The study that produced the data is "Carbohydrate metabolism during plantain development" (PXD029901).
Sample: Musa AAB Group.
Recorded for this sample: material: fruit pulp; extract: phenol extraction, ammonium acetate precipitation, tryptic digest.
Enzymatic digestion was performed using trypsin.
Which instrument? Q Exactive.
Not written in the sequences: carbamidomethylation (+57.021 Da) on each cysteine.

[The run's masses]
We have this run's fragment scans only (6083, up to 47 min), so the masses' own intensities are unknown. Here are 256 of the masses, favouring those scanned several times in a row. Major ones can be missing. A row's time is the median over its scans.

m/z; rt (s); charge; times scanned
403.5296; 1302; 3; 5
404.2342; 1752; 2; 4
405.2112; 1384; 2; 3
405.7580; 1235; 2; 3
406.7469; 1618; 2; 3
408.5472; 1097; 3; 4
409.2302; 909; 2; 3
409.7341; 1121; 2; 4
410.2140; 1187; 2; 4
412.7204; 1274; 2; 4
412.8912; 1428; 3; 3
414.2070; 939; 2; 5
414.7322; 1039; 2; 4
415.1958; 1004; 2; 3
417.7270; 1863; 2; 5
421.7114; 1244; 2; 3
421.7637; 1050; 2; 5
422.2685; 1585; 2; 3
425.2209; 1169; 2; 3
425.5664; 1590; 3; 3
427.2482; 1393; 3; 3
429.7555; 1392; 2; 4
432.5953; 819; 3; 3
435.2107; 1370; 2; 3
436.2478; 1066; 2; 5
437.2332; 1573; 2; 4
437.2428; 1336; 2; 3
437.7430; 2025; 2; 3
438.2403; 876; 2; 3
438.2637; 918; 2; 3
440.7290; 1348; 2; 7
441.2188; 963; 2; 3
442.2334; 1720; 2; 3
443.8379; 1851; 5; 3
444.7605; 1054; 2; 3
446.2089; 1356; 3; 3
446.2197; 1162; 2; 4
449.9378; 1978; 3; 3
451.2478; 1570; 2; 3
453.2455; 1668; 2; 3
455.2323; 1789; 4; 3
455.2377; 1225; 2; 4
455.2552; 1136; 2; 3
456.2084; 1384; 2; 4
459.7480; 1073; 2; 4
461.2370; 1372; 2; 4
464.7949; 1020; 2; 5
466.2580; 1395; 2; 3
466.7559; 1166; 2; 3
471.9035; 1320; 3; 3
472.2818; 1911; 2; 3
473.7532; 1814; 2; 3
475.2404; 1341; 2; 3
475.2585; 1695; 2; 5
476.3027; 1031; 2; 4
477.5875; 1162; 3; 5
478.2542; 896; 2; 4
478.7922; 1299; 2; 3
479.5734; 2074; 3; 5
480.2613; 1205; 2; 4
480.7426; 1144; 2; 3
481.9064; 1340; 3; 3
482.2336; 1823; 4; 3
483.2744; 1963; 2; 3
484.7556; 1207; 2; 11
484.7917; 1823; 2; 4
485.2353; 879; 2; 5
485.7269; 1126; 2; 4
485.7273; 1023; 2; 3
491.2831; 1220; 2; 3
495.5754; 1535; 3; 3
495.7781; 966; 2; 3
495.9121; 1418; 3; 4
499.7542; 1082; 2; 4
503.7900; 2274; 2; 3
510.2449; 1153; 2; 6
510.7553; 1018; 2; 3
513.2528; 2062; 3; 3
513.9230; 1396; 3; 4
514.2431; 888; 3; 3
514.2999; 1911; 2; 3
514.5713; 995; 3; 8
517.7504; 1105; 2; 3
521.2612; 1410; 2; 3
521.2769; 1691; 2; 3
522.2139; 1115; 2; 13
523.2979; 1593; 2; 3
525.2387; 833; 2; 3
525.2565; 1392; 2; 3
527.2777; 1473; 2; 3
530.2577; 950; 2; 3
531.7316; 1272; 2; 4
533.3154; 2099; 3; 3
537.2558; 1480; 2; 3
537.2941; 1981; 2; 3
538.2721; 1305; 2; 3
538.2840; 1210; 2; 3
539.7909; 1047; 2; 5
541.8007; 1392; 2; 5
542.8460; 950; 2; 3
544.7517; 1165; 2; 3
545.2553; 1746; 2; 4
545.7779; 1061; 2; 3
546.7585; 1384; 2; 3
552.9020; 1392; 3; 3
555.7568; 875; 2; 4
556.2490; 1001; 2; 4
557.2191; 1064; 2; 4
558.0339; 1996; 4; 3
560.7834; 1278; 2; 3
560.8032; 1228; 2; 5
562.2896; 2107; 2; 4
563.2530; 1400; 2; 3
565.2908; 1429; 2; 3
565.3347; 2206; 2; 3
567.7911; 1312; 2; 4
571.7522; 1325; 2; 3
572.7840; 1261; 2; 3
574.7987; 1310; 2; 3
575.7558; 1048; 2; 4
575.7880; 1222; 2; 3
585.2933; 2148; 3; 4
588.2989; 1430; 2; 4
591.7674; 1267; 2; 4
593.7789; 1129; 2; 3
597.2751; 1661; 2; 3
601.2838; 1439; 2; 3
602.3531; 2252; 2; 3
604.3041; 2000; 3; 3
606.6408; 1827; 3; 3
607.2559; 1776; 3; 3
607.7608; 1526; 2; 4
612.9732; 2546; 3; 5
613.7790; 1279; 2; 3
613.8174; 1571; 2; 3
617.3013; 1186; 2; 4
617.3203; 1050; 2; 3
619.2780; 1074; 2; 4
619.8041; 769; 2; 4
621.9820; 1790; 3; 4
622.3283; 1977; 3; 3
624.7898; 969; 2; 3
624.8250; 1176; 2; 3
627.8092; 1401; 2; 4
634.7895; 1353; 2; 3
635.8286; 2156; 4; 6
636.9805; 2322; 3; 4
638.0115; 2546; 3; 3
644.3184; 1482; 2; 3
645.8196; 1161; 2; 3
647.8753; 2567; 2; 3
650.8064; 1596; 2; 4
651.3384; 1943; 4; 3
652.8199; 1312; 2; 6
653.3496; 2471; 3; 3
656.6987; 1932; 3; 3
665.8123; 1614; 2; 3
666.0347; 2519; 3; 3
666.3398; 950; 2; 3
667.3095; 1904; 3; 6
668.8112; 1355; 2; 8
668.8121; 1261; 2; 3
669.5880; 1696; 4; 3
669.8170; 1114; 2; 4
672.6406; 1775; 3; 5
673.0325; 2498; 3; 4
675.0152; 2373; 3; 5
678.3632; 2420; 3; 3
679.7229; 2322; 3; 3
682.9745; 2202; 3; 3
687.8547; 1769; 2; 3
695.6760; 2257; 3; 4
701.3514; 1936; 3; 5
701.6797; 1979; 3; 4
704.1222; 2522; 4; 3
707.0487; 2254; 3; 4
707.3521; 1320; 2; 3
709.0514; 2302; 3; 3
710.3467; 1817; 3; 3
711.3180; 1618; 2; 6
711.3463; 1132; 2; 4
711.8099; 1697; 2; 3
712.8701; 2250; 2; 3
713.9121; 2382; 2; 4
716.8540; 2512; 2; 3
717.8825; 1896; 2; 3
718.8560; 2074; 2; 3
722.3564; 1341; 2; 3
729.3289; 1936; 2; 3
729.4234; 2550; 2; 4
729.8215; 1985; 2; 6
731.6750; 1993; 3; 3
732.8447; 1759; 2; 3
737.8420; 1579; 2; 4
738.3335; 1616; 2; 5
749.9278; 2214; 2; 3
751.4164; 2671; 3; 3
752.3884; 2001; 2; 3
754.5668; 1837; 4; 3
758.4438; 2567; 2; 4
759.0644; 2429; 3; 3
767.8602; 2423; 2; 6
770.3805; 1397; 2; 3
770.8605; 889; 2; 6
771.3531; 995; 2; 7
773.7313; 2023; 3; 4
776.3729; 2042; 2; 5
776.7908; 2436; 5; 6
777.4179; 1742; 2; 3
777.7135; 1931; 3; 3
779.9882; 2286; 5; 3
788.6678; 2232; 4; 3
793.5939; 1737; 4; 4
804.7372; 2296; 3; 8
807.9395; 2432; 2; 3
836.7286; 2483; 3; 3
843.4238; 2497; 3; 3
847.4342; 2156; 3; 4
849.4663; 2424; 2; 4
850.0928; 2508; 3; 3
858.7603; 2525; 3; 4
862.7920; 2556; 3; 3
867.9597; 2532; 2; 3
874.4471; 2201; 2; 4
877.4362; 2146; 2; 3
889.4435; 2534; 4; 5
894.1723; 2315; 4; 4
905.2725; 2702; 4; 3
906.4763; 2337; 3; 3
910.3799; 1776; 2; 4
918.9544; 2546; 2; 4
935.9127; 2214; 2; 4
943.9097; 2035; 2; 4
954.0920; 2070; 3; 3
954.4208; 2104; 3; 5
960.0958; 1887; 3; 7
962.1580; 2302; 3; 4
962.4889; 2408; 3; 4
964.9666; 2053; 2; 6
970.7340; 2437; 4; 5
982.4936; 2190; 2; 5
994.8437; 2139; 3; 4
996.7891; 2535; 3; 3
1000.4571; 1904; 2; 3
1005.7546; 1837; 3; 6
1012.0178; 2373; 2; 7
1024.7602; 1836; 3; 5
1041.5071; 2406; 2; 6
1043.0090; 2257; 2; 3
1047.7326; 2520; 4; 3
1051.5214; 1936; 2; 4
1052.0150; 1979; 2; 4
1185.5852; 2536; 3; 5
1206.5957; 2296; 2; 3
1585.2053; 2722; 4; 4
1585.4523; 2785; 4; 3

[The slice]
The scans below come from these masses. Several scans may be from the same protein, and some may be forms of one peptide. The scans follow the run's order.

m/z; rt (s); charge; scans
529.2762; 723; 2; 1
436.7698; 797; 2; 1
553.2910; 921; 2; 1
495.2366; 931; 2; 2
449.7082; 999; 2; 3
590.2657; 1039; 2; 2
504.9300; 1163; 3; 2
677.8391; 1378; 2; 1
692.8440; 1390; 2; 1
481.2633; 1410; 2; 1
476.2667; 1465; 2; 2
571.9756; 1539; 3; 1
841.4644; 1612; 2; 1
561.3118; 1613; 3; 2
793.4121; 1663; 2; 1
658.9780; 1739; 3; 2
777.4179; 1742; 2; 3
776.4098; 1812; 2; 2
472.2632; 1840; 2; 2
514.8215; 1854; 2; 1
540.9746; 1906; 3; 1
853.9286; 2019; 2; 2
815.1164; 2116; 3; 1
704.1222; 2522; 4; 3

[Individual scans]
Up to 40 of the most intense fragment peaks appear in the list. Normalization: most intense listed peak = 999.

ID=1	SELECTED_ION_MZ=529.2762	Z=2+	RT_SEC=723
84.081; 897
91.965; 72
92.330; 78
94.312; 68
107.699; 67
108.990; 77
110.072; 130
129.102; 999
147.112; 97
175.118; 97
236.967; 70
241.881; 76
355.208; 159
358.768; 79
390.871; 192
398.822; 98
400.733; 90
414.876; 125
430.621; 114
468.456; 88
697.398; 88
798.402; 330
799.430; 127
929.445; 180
Best hit: KMEVSQHAK
Confidence: high
Protein: (wild Malaysian banana) hypothetical protein (GSMUA_170060.1, A0A804JJI0, Musa acuminata)
Peak assignments: 84.08 imm(K-NH3) | 110.07 imm(H) | 129.10 y1-H2O | 147.11 y1 | 355.21 y3 | 798.40 y7 | 929.45 y8

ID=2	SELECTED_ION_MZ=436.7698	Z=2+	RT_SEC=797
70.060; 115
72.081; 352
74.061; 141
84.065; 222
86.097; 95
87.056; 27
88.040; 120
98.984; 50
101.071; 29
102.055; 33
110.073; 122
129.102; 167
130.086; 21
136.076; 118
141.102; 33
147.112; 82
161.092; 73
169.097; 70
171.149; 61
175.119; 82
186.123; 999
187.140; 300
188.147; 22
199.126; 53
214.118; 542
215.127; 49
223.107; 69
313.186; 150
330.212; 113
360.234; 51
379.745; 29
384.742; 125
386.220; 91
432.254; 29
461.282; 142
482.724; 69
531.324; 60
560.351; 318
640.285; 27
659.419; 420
Best hit: NVVVTGRK
Confidence: very high
Protein: Nucleoside diphosphate kinase (GSMUA_348580.1, A0A804K6V9, Musa acuminata)
Peak assignments: 72.08 imm(V) | 74.06 imm(T) | 87.06 a1 | 129.10 y1-H2O | 130.09 y1-NH3 | 147.11 y1 | 186.12 a2 | 214.12 b2 | 313.19 b3 | 330.21 y6^2 | 360.23 y3 | 379.75 y7^2 | 461.28 y4 | 560.35 y5 | 659.42 y6

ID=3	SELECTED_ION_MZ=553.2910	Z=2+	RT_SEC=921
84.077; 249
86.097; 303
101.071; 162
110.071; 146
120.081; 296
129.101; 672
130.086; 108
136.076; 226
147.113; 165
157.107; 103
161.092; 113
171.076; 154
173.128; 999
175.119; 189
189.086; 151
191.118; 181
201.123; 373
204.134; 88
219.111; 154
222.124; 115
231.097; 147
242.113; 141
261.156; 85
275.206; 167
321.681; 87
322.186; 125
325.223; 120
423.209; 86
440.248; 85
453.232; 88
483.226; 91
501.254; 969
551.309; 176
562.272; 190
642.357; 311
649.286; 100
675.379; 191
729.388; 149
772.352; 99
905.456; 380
Best hit: TVTEIGDDKK
Confidence: very high
Protein: peptidylprolyl isomerase (GSMUA_95960.1, A0A8D7FNM0, Musa acuminata)
Peak assignments: 86.10 imm(L/I) | 129.10 y1-H2O | 130.09 y1-NH3 | 147.11 y1 | 173.13 a2 | 201.12 b2 | 275.21 y2 | 453.23 y8^2 | 905.46 y8

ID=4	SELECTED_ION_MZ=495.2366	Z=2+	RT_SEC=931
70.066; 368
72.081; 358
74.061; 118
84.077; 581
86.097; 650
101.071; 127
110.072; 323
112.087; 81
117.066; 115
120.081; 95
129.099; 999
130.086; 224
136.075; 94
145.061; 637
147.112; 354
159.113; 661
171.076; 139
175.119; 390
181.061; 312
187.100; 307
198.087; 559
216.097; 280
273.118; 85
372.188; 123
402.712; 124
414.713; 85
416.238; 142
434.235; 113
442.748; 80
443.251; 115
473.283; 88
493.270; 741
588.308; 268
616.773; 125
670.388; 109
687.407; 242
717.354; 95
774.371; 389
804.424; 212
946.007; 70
Best hit: SGAGEDAQRV
Confidence: very high
Protein: 14-3-3 domain-containing protein (A0A804K913, Musa acuminata)
Peak assignments: 72.08 imm(V) | 101.07 imm(Q) | 112.09 imm(R-NH3) | 117.07 a2 | 145.06 b2 | 198.09 b3-H2O | 216.10 b3 | 273.12 b4 | 473.28 y4 | 588.31 y5 | 717.35 y6 | 774.37 y7

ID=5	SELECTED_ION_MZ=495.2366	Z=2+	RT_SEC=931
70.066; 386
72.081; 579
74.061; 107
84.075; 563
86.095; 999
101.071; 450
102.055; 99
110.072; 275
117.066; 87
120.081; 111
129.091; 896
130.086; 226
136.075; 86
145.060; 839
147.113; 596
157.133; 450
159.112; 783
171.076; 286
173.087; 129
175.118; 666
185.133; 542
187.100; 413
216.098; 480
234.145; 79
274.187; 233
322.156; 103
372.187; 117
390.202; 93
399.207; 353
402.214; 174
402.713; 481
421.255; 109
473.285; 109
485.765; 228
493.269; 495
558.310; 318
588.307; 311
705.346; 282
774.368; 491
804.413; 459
Same precursor as scan 4 and at about the same time. Shared peaks include that scan's b2, b3, y4, y5 and y7.
Best hit: SGAGEDAQRV
Confidence: very high
Protein: 14-3-3 domain-containing protein (A0A804K913, Musa acuminata)
Peak assignments: 72.08 imm(V) | 101.07 imm(Q) | 102.06 imm(E) | 117.07 a2 | 145.06 b2 | 216.10 b3 | 274.19 y2 | 473.29 y4 | 588.31 y5 | 774.37 y7

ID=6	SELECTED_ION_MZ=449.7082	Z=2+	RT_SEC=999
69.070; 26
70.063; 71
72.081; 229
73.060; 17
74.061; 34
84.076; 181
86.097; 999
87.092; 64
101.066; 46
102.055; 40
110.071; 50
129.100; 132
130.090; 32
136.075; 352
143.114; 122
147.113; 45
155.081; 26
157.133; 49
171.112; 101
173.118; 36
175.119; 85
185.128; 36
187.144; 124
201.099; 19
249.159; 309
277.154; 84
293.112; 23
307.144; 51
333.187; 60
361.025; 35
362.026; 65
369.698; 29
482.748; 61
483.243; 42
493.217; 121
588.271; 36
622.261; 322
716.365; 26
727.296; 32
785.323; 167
Best hit: IYECGTR
Confidence: very high
Protein: Probable glutathione S-transferase GSTU1 (GSMUA_245160.1, A0A804KP00, Musa acuminata)
Peak assignments: 74.06 imm(T) | 86.10 imm(L/I) | 102.06 imm(E) | 136.08 imm(Y) | 175.12 y1 | 249.16 a2 | 277.15 b2 | 293.11 int(YE) | 333.19 y3 | 493.22 y4 | 622.26 y5 | 785.32 y6

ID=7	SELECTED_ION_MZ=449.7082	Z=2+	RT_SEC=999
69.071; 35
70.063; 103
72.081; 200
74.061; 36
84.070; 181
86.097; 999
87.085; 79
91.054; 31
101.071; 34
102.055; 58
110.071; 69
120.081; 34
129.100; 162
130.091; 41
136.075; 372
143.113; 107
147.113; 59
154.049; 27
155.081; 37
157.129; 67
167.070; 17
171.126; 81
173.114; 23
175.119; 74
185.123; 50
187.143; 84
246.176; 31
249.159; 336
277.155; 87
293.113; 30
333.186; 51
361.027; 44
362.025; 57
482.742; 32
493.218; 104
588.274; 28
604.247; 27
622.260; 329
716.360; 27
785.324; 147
The same precursor as scan 6 and at about the same time. The peaks in common include that scan's b2, y1, y3, y4, y5 and y6.
Best hit: IYECGTR
Confidence: very high
Protein: Probable glutathione S-transferase GSTU1 (GSMUA_245160.1, A0A804KP00, Musa acuminata)
Peak assignments: 74.06 imm(T) | 86.10 imm(L/I) | 102.06 imm(E) | 136.08 imm(Y) | 175.12 y1 | 249.16 a2 | 277.16 b2 | 293.11 int(YE) | 333.19 y3 | 493.22 y4 | 604.25 y5-H2O | 622.26 y5 | 785.32 y6

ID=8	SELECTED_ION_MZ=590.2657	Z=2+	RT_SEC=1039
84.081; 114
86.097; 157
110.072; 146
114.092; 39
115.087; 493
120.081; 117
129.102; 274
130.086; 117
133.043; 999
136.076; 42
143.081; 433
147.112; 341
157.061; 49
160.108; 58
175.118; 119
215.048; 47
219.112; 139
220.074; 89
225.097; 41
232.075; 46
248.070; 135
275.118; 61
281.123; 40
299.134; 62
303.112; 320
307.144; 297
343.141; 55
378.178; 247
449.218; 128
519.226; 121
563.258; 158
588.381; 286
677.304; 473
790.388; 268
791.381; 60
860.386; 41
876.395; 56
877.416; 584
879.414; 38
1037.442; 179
Best hit: AACSLNNAACK
Confidence: very high
Protein: peptidylprolyl isomerase (GSMUA_95960.1, A0A8D7FNM0, Musa acuminata)
Peak assignments: 84.08 imm(K-NH3) | 86.10 imm(L/I) | 115.09 a2 | 129.10 y1-H2O | 130.09 y1-NH3 | 133.04 imm(C(cam)) | 143.08 b2 | 147.11 y1 | 220.07 int(CS-CO) | 232.08 int(AC) | 248.07 int(CS) | 275.12 a3 | 303.11 b3 | 307.14 y2 | 378.18 y3 | 449.22 y4 | 519.23 y9^2 | 563.26 y5 | 677.30 y6 | 790.39 y7 | 860.39 y8-NH3 | 877.42 y8 | 1037.44 y9

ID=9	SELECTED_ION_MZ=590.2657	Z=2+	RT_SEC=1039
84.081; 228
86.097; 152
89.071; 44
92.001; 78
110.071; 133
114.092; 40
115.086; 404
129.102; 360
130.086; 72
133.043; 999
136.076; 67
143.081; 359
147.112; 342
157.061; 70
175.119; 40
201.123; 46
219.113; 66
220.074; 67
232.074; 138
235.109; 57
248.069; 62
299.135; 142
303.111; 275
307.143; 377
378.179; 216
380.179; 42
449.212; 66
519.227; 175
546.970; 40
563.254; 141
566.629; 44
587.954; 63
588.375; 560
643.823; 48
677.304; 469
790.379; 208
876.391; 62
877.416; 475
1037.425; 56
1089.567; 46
Same precursor as scan 8 and at about the same time. The peaks in common include that scan's y2, y3, y4, y5, y6, y7, y8 and y9^2.
Best hit: AACSLNNAACK
Confidence: very high
Protein: peptidylprolyl isomerase (GSMUA_95960.1, A0A8D7FNM0, Musa acuminata)
Peak assignments: 84.08 imm(K-NH3) | 86.10 imm(L/I) | 115.09 a2 | 129.10 y1-H2O | 130.09 y1-NH3 | 133.04 imm(C(cam)) | 143.08 b2 | 147.11 y1 | 201.12 int(SL) | 220.07 int(CS-CO) | 232.07 int(AC) | 248.07 int(CS) | 303.11 b3 | 307.14 y2 | 378.18 y3 | 449.21 y4 | 519.23 y9^2 | 563.25 y5 | 677.30 y6 | 790.38 y7 | 877.42 y8

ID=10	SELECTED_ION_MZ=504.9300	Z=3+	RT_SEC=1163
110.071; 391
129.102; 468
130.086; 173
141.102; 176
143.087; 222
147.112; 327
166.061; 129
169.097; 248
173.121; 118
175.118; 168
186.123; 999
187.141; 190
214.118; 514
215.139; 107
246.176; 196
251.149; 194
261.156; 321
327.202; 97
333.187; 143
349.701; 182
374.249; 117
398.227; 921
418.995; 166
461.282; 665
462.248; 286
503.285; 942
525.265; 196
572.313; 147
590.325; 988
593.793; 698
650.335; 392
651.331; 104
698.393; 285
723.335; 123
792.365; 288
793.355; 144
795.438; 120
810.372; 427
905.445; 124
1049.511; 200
Best hit: NVIHGSDSIESARK
Confidence: very high
Protein: Nucleoside diphosphate kinase (GSMUA_348580.1, A0A804K6V9, Musa acuminata)
Peak assignments: 110.07 imm(H) | 129.10 y1-H2O | 130.09 y1-NH3 | 147.11 y1 | 186.12 a2 | 214.12 b2 | 251.15 int(IH) | 327.20 b3 | 374.25 y3 | 461.28 y4 | 525.27 y10^2 | 572.31 y5-H2O | 590.33 y5 | 593.79 y11^2 | 650.34 y12^2 | 723.34 b7 | 792.37 b8-H2O | 810.37 b8 | 905.45 b9-H2O | 1049.51 y10

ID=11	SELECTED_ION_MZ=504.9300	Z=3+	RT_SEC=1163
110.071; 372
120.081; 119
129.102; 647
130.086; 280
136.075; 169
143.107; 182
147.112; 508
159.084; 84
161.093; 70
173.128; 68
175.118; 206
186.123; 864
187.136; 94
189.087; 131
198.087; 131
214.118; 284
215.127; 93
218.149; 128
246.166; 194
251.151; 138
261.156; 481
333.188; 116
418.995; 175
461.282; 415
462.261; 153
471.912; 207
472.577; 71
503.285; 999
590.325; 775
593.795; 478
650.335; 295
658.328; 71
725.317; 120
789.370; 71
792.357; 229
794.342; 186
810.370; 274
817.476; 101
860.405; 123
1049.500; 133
Same precursor as scan 10 and at about the same time. Recurring here: scan 10's b2, b8, y1, y4, y5, y11^2 and y12^2.
Best hit: NVIHGSDSIESARK
Confidence: high
Protein: Nucleoside diphosphate kinase (GSMUA_348580.1, A0A804K6V9, Musa acuminata)
Peak assignments: 110.07 imm(H) | 129.10 y1-H2O | 130.09 y1-NH3 | 147.11 y1 | 186.12 a2 | 214.12 b2 | 251.15 int(IH) | 461.28 y4 | 590.33 y5 | 593.80 y11^2 | 650.34 y12^2 | 792.36 b8-H2O | 810.37 b8

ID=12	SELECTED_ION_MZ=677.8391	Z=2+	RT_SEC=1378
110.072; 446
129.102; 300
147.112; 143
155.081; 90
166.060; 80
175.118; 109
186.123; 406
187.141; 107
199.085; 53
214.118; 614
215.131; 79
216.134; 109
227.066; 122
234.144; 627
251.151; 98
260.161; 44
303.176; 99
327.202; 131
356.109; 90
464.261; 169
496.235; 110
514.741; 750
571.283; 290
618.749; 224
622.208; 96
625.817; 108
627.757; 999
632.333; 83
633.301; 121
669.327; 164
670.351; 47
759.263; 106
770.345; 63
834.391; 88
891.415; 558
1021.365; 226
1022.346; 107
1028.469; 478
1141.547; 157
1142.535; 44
Best hit: NVIHGSDSIEGAR
Confidence: very high
Protein: Nucleoside diphosphate kinase (GSMUA_03700.1, A0A804LAA8, Musa acuminata)
Peak assignments: 110.07 imm(H) | 175.12 y1 | 186.12 a2 | 214.12 b2 | 251.15 int(IH) | 303.18 y3 | 327.20 b3 | 464.26 b4 | 514.74 y10^2 | 571.28 y11^2 | 632.33 y6 | 669.33 precursor-NH3^2 | 834.39 y8 | 891.42 y9 | 1028.47 y10 | 1141.55 y11

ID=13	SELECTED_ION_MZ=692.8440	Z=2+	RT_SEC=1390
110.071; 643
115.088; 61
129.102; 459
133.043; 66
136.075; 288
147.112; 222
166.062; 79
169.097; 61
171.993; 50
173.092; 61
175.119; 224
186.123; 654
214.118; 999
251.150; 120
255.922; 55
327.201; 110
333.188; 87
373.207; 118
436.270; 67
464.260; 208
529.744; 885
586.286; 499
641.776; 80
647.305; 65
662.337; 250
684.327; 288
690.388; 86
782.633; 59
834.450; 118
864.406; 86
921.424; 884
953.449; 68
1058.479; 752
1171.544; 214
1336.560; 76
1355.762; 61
Compared with scan 10, the neutral mass is about 128.09 Da lighter. Shared peaks include scan 10's b2 and b3. Shifted by that mass, divided by the ion's charge: scan 10's y4 to 333.19 (y3 here), y10 to 921.42 (y9 here), y11^2 to 529.74 (y10^2 here), y12^2 to 586.29 (y11^2 here).
Best hit: NVIHGSDSIESAR
Confidence: very high
Protein: Nucleoside diphosphate kinase (GSMUA_348580.1, A0A804K6V9, Musa acuminata)
Peak assignments: 110.07 imm(H) | 175.12 y1 | 186.12 a2 | 214.12 b2 | 251.15 int(IH) | 327.20 b3 | 333.19 y3 | 464.26 b4 | 529.74 y10^2 | 586.29 y11^2 | 662.34 y6 | 684.33 precursor-NH3^2 | 864.41 y8 | 921.42 y9 | 1058.48 y10

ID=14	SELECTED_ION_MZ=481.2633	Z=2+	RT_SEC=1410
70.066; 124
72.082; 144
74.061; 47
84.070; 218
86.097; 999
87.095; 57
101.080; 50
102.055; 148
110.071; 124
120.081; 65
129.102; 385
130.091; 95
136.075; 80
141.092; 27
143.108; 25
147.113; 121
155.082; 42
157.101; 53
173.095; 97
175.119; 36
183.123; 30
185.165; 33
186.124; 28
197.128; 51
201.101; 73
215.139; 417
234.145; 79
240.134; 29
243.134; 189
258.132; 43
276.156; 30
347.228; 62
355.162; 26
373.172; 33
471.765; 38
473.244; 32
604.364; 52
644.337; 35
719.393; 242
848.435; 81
Best hit: LEDGTVISK
Confidence: high
Protein: peptidylprolyl isomerase (GSMUA_95960.1, A0A8D7FNM0, Musa acuminata)
Peak assignments: 72.08 imm(V) | 74.06 imm(T) | 86.10 imm(L/I) | 102.06 imm(E) | 129.10 y1-H2O | 147.11 y1 | 215.14 a2 | 234.15 y2 | 243.13 b2 | 347.23 y3 | 373.17 int(DGTV) | 604.36 y6 | 719.39 y7 | 848.44 y8

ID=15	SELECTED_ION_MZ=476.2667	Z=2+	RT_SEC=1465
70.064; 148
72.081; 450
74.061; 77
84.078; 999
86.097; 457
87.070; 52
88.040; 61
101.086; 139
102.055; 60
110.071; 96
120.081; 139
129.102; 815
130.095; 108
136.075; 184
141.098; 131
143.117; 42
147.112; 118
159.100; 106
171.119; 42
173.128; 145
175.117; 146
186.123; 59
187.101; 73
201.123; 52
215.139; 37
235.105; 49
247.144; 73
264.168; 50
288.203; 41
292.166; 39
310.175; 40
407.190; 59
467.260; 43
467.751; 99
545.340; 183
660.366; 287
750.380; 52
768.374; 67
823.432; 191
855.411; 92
Best hit: KYDELKR
Confidence: high
Protein: (wild Malaysian banana) hypothetical protein (GSMUA_212470.1, A0A804IA91, Musa acuminata)
Peak assignments: 86.10 imm(L/I) | 88.04 imm(D) | 102.06 imm(E) | 136.08 imm(Y) | 175.12 y1 | 264.17 a2 | 292.17 b2 | 407.19 b3 | 467.26 precursor-H2O^2 | 467.75 precursor-NH3^2 | 545.34 y4 | 660.37 y5 | 823.43 y6

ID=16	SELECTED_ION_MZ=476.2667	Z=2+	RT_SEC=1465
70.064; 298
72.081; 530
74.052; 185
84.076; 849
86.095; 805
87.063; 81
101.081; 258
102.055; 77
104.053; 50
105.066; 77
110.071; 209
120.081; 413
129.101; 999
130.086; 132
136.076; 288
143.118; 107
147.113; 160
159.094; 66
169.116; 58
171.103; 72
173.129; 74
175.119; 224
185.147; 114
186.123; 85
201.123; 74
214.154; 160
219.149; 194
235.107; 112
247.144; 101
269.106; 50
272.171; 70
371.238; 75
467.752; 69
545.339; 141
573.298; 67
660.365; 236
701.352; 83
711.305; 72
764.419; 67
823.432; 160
Same precursor as scan 15 and at about the same time. Recurring here: that scan's y1, y4, y5 and y6.
Best hit: KYDELKR
Confidence: high
Protein: (wild Malaysian banana) hypothetical protein (GSMUA_212470.1, A0A804IA91, Musa acuminata)
Peak assignments: 86.10 imm(L/I) | 102.06 imm(E) | 136.08 imm(Y) | 175.12 y1 | 467.75 precursor-NH3^2 | 545.34 y4 | 660.37 y5 | 823.43 y6

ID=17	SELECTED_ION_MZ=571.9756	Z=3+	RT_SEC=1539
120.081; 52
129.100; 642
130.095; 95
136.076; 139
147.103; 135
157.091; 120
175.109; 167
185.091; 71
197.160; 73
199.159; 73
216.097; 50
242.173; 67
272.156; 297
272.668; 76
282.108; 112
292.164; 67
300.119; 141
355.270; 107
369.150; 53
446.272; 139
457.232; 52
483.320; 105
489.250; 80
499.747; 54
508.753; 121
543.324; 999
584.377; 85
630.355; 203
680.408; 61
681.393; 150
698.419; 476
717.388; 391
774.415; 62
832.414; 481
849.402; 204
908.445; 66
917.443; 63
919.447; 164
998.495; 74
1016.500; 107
Best hit: KIIGATNPSDSSPGTIR
Confidence: very high
Protein: Nucleoside diphosphate kinase (GSMUA_348580.1, A0A804K6V9, Musa acuminata)
Peak assignments: 185.09 int(PS) | 216.10 int(TN) | 282.11 int(PSD-H2O) | 300.12 int(PSD) | 355.27 b3 | 446.27 y4 | 499.75 y10-H2O^2 | 508.75 y10^2 | 543.32 y5 | 584.38 b6 | 630.36 y6 | 680.41 b7-H2O | 681.39 b7-NH3 | 698.42 b7 | 717.39 y7 | 832.41 y8 | 919.45 y9 | 998.50 y10-H2O | 1016.50 y10

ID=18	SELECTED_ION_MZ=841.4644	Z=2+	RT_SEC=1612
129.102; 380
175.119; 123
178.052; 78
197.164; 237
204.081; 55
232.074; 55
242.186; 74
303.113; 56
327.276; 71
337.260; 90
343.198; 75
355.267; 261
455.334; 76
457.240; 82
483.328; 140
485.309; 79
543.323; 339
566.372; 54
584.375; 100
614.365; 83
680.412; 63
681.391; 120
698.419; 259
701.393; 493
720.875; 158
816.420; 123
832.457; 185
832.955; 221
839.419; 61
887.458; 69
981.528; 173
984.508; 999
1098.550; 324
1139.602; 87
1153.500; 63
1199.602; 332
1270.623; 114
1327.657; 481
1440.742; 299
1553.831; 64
Best hit: KIIGATNPADSAPGTIR
Confidence: very high
Protein: Nucleoside diphosphate kinase (GSMUA_03700.1, A0A804LAA8, Musa acuminata)
Peak assignments: 175.12 y1 | 242.19 b2 | 327.28 a3 | 337.26 b3-H2O | 343.20 int(IGAT) | 355.27 b3 | 455.33 a5 | 483.33 b5 | 543.32 y5 | 584.38 b6 | 614.37 y6 | 680.41 b7-H2O | 681.39 b7-NH3 | 698.42 b7 | 701.39 y7 | 720.88 y15^2 | 816.42 y8 | 832.46 precursor-H2O^2 | 832.96 precursor-NH3^2 | 887.46 y9 | 981.53 b10 | 984.51 y10 | 1098.55 y11 | 1139.60 b12 | 1199.60 y12 | 1327.66 y14 | 1440.74 y15 | 1553.83 y16

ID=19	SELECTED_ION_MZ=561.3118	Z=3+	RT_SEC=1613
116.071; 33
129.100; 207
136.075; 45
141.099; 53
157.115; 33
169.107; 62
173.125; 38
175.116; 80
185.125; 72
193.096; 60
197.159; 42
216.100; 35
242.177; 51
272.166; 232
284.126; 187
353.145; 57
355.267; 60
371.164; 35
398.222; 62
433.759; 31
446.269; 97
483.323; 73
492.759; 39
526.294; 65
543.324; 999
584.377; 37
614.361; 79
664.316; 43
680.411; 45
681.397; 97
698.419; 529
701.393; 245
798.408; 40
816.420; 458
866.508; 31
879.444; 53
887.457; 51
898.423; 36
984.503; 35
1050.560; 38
Same neutral mass as scan 18, at another charge and at about the same time. Shared peaks include that scan's b7, y1, y5, y6, y7, y8, y9 and y10.
Best hit: KIIGATNPADSAPGTIR
Confidence: very high
Protein: Nucleoside diphosphate kinase (GSMUA_03700.1, A0A804LAA8, Musa acuminata)
Peak assignments: 175.12 y1 | 272.17 y5^2 | 284.13 int(PAD) | 355.27 b3 | 433.76 b9^2 | 446.27 y4 | 483.32 b5 | 492.76 y10^2 | 526.29 y5-NH3 | 543.32 y5 | 584.38 b6 | 614.36 y6 | 680.41 b7-H2O | 681.40 b7-NH3 | 698.42 b7 | 701.39 y7 | 798.41 y8-H2O | 816.42 y8 | 866.51 b9 | 887.46 y9 | 984.50 y10 | 1050.56 b11-H2O

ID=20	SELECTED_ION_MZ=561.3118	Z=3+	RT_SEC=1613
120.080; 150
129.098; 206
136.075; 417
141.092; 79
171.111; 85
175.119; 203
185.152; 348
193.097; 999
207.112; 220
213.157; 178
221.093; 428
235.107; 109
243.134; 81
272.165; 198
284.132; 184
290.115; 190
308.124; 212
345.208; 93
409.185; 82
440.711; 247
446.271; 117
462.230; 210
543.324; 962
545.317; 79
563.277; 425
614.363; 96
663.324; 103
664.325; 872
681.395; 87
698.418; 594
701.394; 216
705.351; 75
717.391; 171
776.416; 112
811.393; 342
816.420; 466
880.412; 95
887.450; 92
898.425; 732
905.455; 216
The same precursor as scan 19 and at about the same time. Recurring here: that scan's y1, y4, y5, y5^2, y6, y7, y8 and y9.
Best hit: KIIGATNPADSAPGTIR
Confidence: very high
Protein: Nucleoside diphosphate kinase (GSMUA_03700.1, A0A804LAA8, Musa acuminata)
Peak assignments: 175.12 y1 | 272.17 y5^2 | 446.27 y4 | 543.32 y5 | 614.36 y6 | 681.40 b7-NH3 | 698.42 b7 | 701.39 y7 | 816.42 y8 | 887.45 y9
Probable co-eluting peptide: GYSFTTSAER/2 at m/z 559.76, with 221.09 b2 | 308.12 b3 | 462.23 y4 | 563.28 y5 | 664.33 y6 | 811.39 y7 | 898.43 y8

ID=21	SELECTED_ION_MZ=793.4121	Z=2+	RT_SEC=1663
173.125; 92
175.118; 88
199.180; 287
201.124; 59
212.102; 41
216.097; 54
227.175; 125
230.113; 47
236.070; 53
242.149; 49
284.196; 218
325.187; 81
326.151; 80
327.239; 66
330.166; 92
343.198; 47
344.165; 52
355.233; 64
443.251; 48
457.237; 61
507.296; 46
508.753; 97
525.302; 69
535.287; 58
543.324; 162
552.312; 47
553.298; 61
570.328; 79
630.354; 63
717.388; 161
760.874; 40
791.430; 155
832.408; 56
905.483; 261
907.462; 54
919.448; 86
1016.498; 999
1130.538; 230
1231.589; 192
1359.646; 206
Relative to scan 17, this peptide measures about 128.10 Da lighter. The peaks in common include that scan's y5, y6, y7, y8, y9, y10 and y10^2. Moved by the same mass: that scan's b3 to 227.18 (b2 here), b7 to 570.33 (b6 here).
Best hit: IIGATNPSDSSPGTIR
Confidence: very high
Protein: Nucleoside diphosphate kinase (GSMUA_348580.1, A0A804K6V9, Musa acuminata)
Peak assignments: 175.12 y1 | 199.18 a2 | 212.10 int(NP) | 216.10 int(TN) | 227.18 b2 | 230.11 int(GAT) | 242.15 int(IGA) | 284.20 b3 | 327.24 a4 | 343.20 int(IGAT) | 355.23 b4 | 508.75 y10^2 | 543.32 y5 | 552.31 b6-H2O | 553.30 b6-NH3 | 570.33 b6 | 630.35 y6 | 717.39 y7 | 832.41 y8 | 919.45 y9 | 1016.50 y10 | 1130.54 y11 | 1231.59 y12 | 1359.65 y14

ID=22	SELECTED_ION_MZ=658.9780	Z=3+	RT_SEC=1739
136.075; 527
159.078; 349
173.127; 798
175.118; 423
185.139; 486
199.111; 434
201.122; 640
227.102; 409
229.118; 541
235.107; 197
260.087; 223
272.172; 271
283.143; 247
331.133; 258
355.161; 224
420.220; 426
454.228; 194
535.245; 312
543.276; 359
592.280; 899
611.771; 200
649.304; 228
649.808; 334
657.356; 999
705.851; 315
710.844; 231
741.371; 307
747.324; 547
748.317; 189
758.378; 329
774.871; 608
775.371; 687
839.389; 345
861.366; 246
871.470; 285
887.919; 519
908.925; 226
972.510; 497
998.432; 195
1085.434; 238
Best hit: no reliable match

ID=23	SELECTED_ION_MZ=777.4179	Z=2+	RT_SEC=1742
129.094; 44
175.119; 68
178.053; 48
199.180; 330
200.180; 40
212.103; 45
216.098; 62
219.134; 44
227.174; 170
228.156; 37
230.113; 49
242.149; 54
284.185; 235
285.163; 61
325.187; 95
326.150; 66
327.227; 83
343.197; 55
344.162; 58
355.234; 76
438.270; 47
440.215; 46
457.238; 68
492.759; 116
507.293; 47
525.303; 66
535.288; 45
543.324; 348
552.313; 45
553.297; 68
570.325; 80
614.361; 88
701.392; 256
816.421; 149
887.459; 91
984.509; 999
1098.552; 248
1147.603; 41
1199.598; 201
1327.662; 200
Compared with scan 19, the neutral mass is about 128.09 Da lighter. The peaks in common include that scan's y1, y5, y6, y7, y8, y9, y10 and y10^2. Shifted by that mass: scan 19's b3 to 227.17 (b2 here), b5 to 355.23 (b4 here), b7 to 570.33 (b6 here).
Best hit: IIGATNPADSAPGTIR
Confidence: very high
Protein: Nucleoside diphosphate kinase (GSMUA_03700.1, A0A804LAA8, Musa acuminata)
Peak assignments: 175.12 y1 | 199.18 a2 | 212.10 int(NP) | 216.10 int(TN) | 227.17 b2 | 230.11 int(GAT) | 242.15 int(IGA) | 343.20 int(IGAT) | 355.23 b4 | 438.27 b5-H2O | 492.76 y10^2 | 543.32 y5 | 552.31 b6-H2O | 553.30 b6-NH3 | 570.33 b6 | 614.36 y6 | 701.39 y7 | 816.42 y8 | 887.46 y9 | 984.51 y10 | 1098.55 y11 | 1199.60 y12 | 1327.66 y14

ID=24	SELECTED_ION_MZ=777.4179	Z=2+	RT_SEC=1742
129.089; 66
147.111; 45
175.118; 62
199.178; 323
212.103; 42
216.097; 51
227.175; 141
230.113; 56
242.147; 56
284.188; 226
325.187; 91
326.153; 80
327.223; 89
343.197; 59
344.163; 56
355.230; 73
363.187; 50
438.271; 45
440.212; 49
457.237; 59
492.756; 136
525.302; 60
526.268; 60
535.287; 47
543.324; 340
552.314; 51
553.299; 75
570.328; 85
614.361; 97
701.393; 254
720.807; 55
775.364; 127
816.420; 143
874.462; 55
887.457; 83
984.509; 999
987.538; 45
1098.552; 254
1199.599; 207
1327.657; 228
The same precursor as scan 23 and at about the same time. Shared peaks include that scan's y7, y8, y9, y10, y10^2, y11, y12 and y14.
Best hit: IIGATNPADSAPGTIR
Confidence: very high
Protein: Nucleoside diphosphate kinase (GSMUA_03700.1, A0A804LAA8, Musa acuminata)
Peak assignments: 175.12 y1 | 199.18 a2 | 212.10 int(NP) | 216.10 int(TN) | 227.18 b2 | 230.11 int(GAT) | 343.20 int(IGAT) | 355.23 b4 | 438.27 b5-H2O | 492.76 y10^2 | 543.32 y5 | 552.31 b6-H2O | 553.30 b6-NH3 | 570.33 b6 | 614.36 y6 | 701.39 y7 | 816.42 y8 | 887.46 y9 | 984.51 y10 | 1098.55 y11 | 1199.60 y12 | 1327.66 y14

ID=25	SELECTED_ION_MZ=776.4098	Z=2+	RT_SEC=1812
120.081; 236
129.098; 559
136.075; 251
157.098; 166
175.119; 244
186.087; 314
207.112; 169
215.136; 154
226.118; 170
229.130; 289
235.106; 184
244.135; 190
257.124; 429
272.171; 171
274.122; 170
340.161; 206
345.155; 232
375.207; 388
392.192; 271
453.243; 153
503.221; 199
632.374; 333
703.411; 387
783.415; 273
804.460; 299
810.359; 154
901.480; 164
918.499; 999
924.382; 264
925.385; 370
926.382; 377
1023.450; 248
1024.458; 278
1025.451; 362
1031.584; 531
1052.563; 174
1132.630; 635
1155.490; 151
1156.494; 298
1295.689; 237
Best hit: AGGAYTLNTASAVTVR
Confidence: very high
Protein: (wild Malaysian banana) hypothetical protein (GSMUA_170060.1, A0A804JJI0, Musa acuminata)
Peak assignments: 136.08 imm(Y) | 175.12 y1 | 186.09 b3 | 207.11 int(AY-CO) | 229.13 a4 | 235.11 int(AY) | 257.12 b4 | 503.22 b6-H2O | 632.37 y6 | 703.41 y7 | 804.46 y8 | 901.48 y9-NH3 | 918.50 y9 | 1031.58 y10 | 1132.63 y11 | 1295.69 y12

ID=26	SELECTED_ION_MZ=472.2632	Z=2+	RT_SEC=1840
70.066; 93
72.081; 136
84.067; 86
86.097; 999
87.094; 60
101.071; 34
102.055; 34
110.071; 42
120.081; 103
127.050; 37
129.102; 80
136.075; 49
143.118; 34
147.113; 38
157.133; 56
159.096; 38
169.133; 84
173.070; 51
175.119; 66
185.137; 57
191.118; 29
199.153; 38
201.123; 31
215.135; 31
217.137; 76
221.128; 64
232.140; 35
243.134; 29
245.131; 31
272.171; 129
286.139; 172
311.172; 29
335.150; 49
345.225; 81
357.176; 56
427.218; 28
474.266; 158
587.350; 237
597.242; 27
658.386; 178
Best hit: GDLAIEIGR
Confidence: very high
Protein: Nucleoside diphosphate kinase (GSMUA_03700.1, A0A804LAA8, Musa acuminata)
Peak assignments: 86.10 imm(L/I) | 102.06 imm(E) | 175.12 y1 | 232.14 y2 | 243.13 int(IE) | 286.14 b3 | 345.23 y3 | 357.18 b4 | 474.27 y4 | 587.35 y5 | 658.39 y6

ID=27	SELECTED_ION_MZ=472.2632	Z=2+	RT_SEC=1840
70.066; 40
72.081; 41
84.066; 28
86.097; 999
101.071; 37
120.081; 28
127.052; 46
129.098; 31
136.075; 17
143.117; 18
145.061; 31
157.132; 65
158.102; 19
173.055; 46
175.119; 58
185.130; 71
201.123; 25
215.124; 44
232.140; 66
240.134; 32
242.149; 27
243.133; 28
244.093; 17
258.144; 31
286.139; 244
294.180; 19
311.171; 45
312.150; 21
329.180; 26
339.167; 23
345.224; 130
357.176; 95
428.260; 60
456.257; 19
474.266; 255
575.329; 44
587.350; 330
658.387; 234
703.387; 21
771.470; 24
The same precursor as scan 26 and at about the same time. The peaks in common include that scan's b3, b4, y1, y2, y3, y4, y5 and y6.
Best hit: GDLAIEIGR
Confidence: very high
Protein: Nucleoside diphosphate kinase (GSMUA_03700.1, A0A804LAA8, Musa acuminata)
Peak assignments: 86.10 imm(L/I) | 145.06 a2 | 157.13 int(LA-CO) | 173.06 b2 | 175.12 y1 | 185.13 int(LA) | 232.14 y2 | 243.13 int(IE) | 258.14 a3 | 286.14 b3 | 294.18 y5^2 | 329.18 a4 | 339.17 b4-H2O | 345.22 y3 | 357.18 b4 | 456.26 y4-H2O | 474.27 y4 | 587.35 y5 | 658.39 y6 | 771.47 y7

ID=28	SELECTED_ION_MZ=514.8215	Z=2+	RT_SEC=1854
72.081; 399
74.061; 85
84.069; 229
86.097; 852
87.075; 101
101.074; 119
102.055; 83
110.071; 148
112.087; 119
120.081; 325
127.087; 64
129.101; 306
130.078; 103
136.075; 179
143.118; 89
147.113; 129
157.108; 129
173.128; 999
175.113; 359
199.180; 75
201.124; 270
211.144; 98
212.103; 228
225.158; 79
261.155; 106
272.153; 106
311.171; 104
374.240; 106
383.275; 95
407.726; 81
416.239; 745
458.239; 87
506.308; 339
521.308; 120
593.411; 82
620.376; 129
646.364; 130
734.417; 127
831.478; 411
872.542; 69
Best hit: RLIPLFNR
Confidence: low
Protein: Protein groES (GSMUA_83270.1, A0A8D7EWM2, Musa acuminata), if the peptide is right
Peak assignments: 86.10 imm(L/I) | 112.09 imm(R-NH3) | 120.08 imm(F) | 157.11 y1-H2O | 383.28 b3 | 506.31 precursor-NH3^2 | 593.41 b5 | 646.36 y5 | 872.54 y7

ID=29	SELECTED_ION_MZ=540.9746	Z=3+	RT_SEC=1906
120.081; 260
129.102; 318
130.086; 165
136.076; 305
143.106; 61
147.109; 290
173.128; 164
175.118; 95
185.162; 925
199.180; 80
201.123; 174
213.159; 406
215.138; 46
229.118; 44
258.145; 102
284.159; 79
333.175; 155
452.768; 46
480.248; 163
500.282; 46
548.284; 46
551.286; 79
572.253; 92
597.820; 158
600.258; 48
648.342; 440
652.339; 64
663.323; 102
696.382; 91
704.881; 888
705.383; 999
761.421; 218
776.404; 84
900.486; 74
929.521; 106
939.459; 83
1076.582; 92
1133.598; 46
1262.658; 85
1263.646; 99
Best hit: VLLTVRPQYAFGEK
Confidence: very high
Protein: peptidylprolyl isomerase (GSMUA_95960.1, A0A8D7FNM0, Musa acuminata)
Peak assignments: 120.08 imm(F) | 129.10 y1-H2O | 130.09 y1-NH3 | 136.08 imm(Y) | 173.13 int(TV-CO) | 185.16 a2 | 201.12 int(TV) | 213.16 b2 | 215.14 int(LT) | 258.15 y2-H2O | 333.18 y3 | 480.25 y4 | 548.28 y9^2 | 551.29 y5 | 597.82 y10^2 | 648.34 y11^2 | 696.38 y12-NH3^2 | 704.88 y12^2 | 705.38 y12^2 13C | 761.42 y13^2 | 939.46 y8

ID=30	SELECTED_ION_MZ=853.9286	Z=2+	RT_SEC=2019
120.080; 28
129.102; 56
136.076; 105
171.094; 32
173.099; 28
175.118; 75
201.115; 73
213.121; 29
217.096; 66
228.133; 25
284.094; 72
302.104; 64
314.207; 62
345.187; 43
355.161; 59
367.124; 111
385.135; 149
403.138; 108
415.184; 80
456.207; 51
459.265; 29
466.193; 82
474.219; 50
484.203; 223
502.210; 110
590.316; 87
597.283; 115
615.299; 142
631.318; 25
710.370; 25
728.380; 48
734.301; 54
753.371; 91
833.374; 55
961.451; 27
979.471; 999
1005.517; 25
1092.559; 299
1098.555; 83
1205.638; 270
Best hit: EGDTVLLPEYGGTEVK
Confidence: high
Protein: Protein groES (GSMUA_83270.1, A0A8D7EWM2, Musa acuminata)
Peak assignments: 129.10 y1-H2O | 136.08 imm(Y) | 302.10 b3 | 314.21 int(TVL) | 385.14 b4-H2O | 403.14 b4 | 474.22 a5 | 484.20 b5-H2O | 502.21 b5 | 590.32 y6 | 597.28 b6-H2O | 615.30 b6 | 710.37 b7-H2O | 728.38 b7 | 753.37 y7 | 961.45 y9-H2O | 979.47 y9 | 1092.56 y10 | 1205.64 y11

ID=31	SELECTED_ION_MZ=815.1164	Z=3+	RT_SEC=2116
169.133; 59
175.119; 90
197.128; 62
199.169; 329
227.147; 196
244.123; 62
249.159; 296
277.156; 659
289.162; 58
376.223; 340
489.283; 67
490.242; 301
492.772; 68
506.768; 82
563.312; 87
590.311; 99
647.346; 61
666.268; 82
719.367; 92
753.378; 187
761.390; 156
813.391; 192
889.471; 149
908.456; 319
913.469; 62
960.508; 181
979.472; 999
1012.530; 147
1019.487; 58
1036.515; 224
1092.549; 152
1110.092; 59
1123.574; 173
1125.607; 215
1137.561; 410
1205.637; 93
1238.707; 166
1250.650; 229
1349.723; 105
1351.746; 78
Relative to scan 30, this peptide measures about 736.48 Da heavier. Recurring here: that scan's y6, y7, y9, y10 and y11. Moved by the same mass: scan 30's b5 to 1238.71 (b12 here).
Best hit: LIPVSVKEGDTVLLPEYGGTEVK
Confidence: low
Protein: Protein groES (GSMUA_83270.1, A0A8D7EWM2, Musa acuminata), if the peptide is right
Peak assignments: 490.24 y9^2 | 590.31 y6 | 753.38 y7 | 979.47 y9 | 1092.55 y10 | 1205.64 y11 | 1238.71 b12

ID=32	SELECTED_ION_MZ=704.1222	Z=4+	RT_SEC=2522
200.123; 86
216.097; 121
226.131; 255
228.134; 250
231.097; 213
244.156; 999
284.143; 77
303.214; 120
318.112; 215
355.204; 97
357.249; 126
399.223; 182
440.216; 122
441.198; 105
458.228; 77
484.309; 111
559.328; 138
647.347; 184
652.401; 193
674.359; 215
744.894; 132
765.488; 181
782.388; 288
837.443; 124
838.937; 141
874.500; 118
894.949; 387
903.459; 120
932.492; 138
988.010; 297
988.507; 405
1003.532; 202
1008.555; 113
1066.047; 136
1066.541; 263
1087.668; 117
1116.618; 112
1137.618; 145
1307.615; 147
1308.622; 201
Best hit: unknown

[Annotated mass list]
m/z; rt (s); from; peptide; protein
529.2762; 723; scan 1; KMEVSQHAK; (wild Malaysian banana) hypothetical protein (A0A804JJI0)
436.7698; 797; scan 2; NVVVTGRK; Nucleoside diphosphate kinase (A0A804K6V9)
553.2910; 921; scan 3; TVTEIGDDKK; peptidylprolyl isomerase (A0A8D7FNM0)
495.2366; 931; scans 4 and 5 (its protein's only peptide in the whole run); SGAGEDAQRV; 14-3-3 domain-containing protein (A0A804K913) (rests on one peptide)
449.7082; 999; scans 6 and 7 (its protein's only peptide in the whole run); IYECGTR; Probable glutathione S-transferase GSTU1 (A0A804KP00) (rests on one peptide)
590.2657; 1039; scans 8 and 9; AACSLNNAACK; peptidylprolyl isomerase (A0A8D7FNM0)
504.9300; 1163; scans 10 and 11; NVIHGSDSIESARK; Nucleoside diphosphate kinase (A0A804K6V9)
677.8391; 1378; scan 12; NVIHGSDSIEGAR; Nucleoside diphosphate kinase (A0A804LAA8)
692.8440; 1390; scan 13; NVIHGSDSIESAR; Nucleoside diphosphate kinase (A0A804K6V9)
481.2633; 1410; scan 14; LEDGTVISK; peptidylprolyl isomerase (A0A8D7FNM0)
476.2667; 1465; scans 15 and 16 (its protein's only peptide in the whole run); KYDELKR; (wild Malaysian banana) hypothetical protein (A0A804IA91) (rests on one peptide)
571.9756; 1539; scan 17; KIIGATNPSDSSPGTIR; Nucleoside diphosphate kinase (A0A804K6V9)
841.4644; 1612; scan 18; KIIGATNPADSAPGTIR; Nucleoside diphosphate kinase (A0A804LAA8)
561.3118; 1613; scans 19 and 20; KIIGATNPADSAPGTIR; Nucleoside diphosphate kinase (A0A804LAA8)
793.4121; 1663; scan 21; IIGATNPSDSSPGTIR; Nucleoside diphosphate kinase (A0A804K6V9)
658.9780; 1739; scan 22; unassigned; -
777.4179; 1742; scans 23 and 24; IIGATNPADSAPGTIR; Nucleoside diphosphate kinase (A0A804LAA8)
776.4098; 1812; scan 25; AGGAYTLNTASAVTVR; (wild Malaysian banana) hypothetical protein (A0A804JJI0)
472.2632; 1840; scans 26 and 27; GDLAIEIGR; Nucleoside diphosphate kinase (A0A804LAA8)
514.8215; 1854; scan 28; RLIPLFNR (only a guess); Protein groES (A0A8D7EWM2), if the peptide is right
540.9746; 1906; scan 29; VLLTVRPQYAFGEK; peptidylprolyl isomerase (A0A8D7FNM0)
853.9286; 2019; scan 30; EGDTVLLPEYGGTEVK; Protein groES (A0A8D7EWM2)
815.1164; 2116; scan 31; LIPVSVKEGDTVLLPEYGGTEVK (uncertain); Protein groES (A0A8D7EWM2), if the peptide is right
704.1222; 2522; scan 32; unassigned; -

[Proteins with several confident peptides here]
- Scans 1 and 25: 2 peptides of (wild Malaysian banana) hypothetical protein (GSMUA_170060.1, A0A804JJI0, Musa acuminata). These scans cover residues 29-37 and 66-81 of its 93 residues.
- Scans 2, 10, 11, 13, 17 and 21: 5 peptides of Nucleoside diphosphate kinase (GSMUA_348580.1, A0A804K6V9, Musa acuminata). These scans cover residues 79-102 and 112-125 of its 148 residues.
- Scans 3, 8, 9, 14 and 29: 4 peptides of peptidylprolyl isomerase (GSMUA_95960.1, A0A8D7FNM0, Musa acuminata). These scans cover residues 241-249, 279-292, 320-329 and 506-516 of its 634 residues.
- Scans 12, 18, 19, 20, 23, 24, 26 and 27: 4 peptides of Nucleoside diphosphate kinase (GSMUA_03700.1, A0A804LAA8, Musa acuminata). These scans cover residues 86-124 of its 148 residues.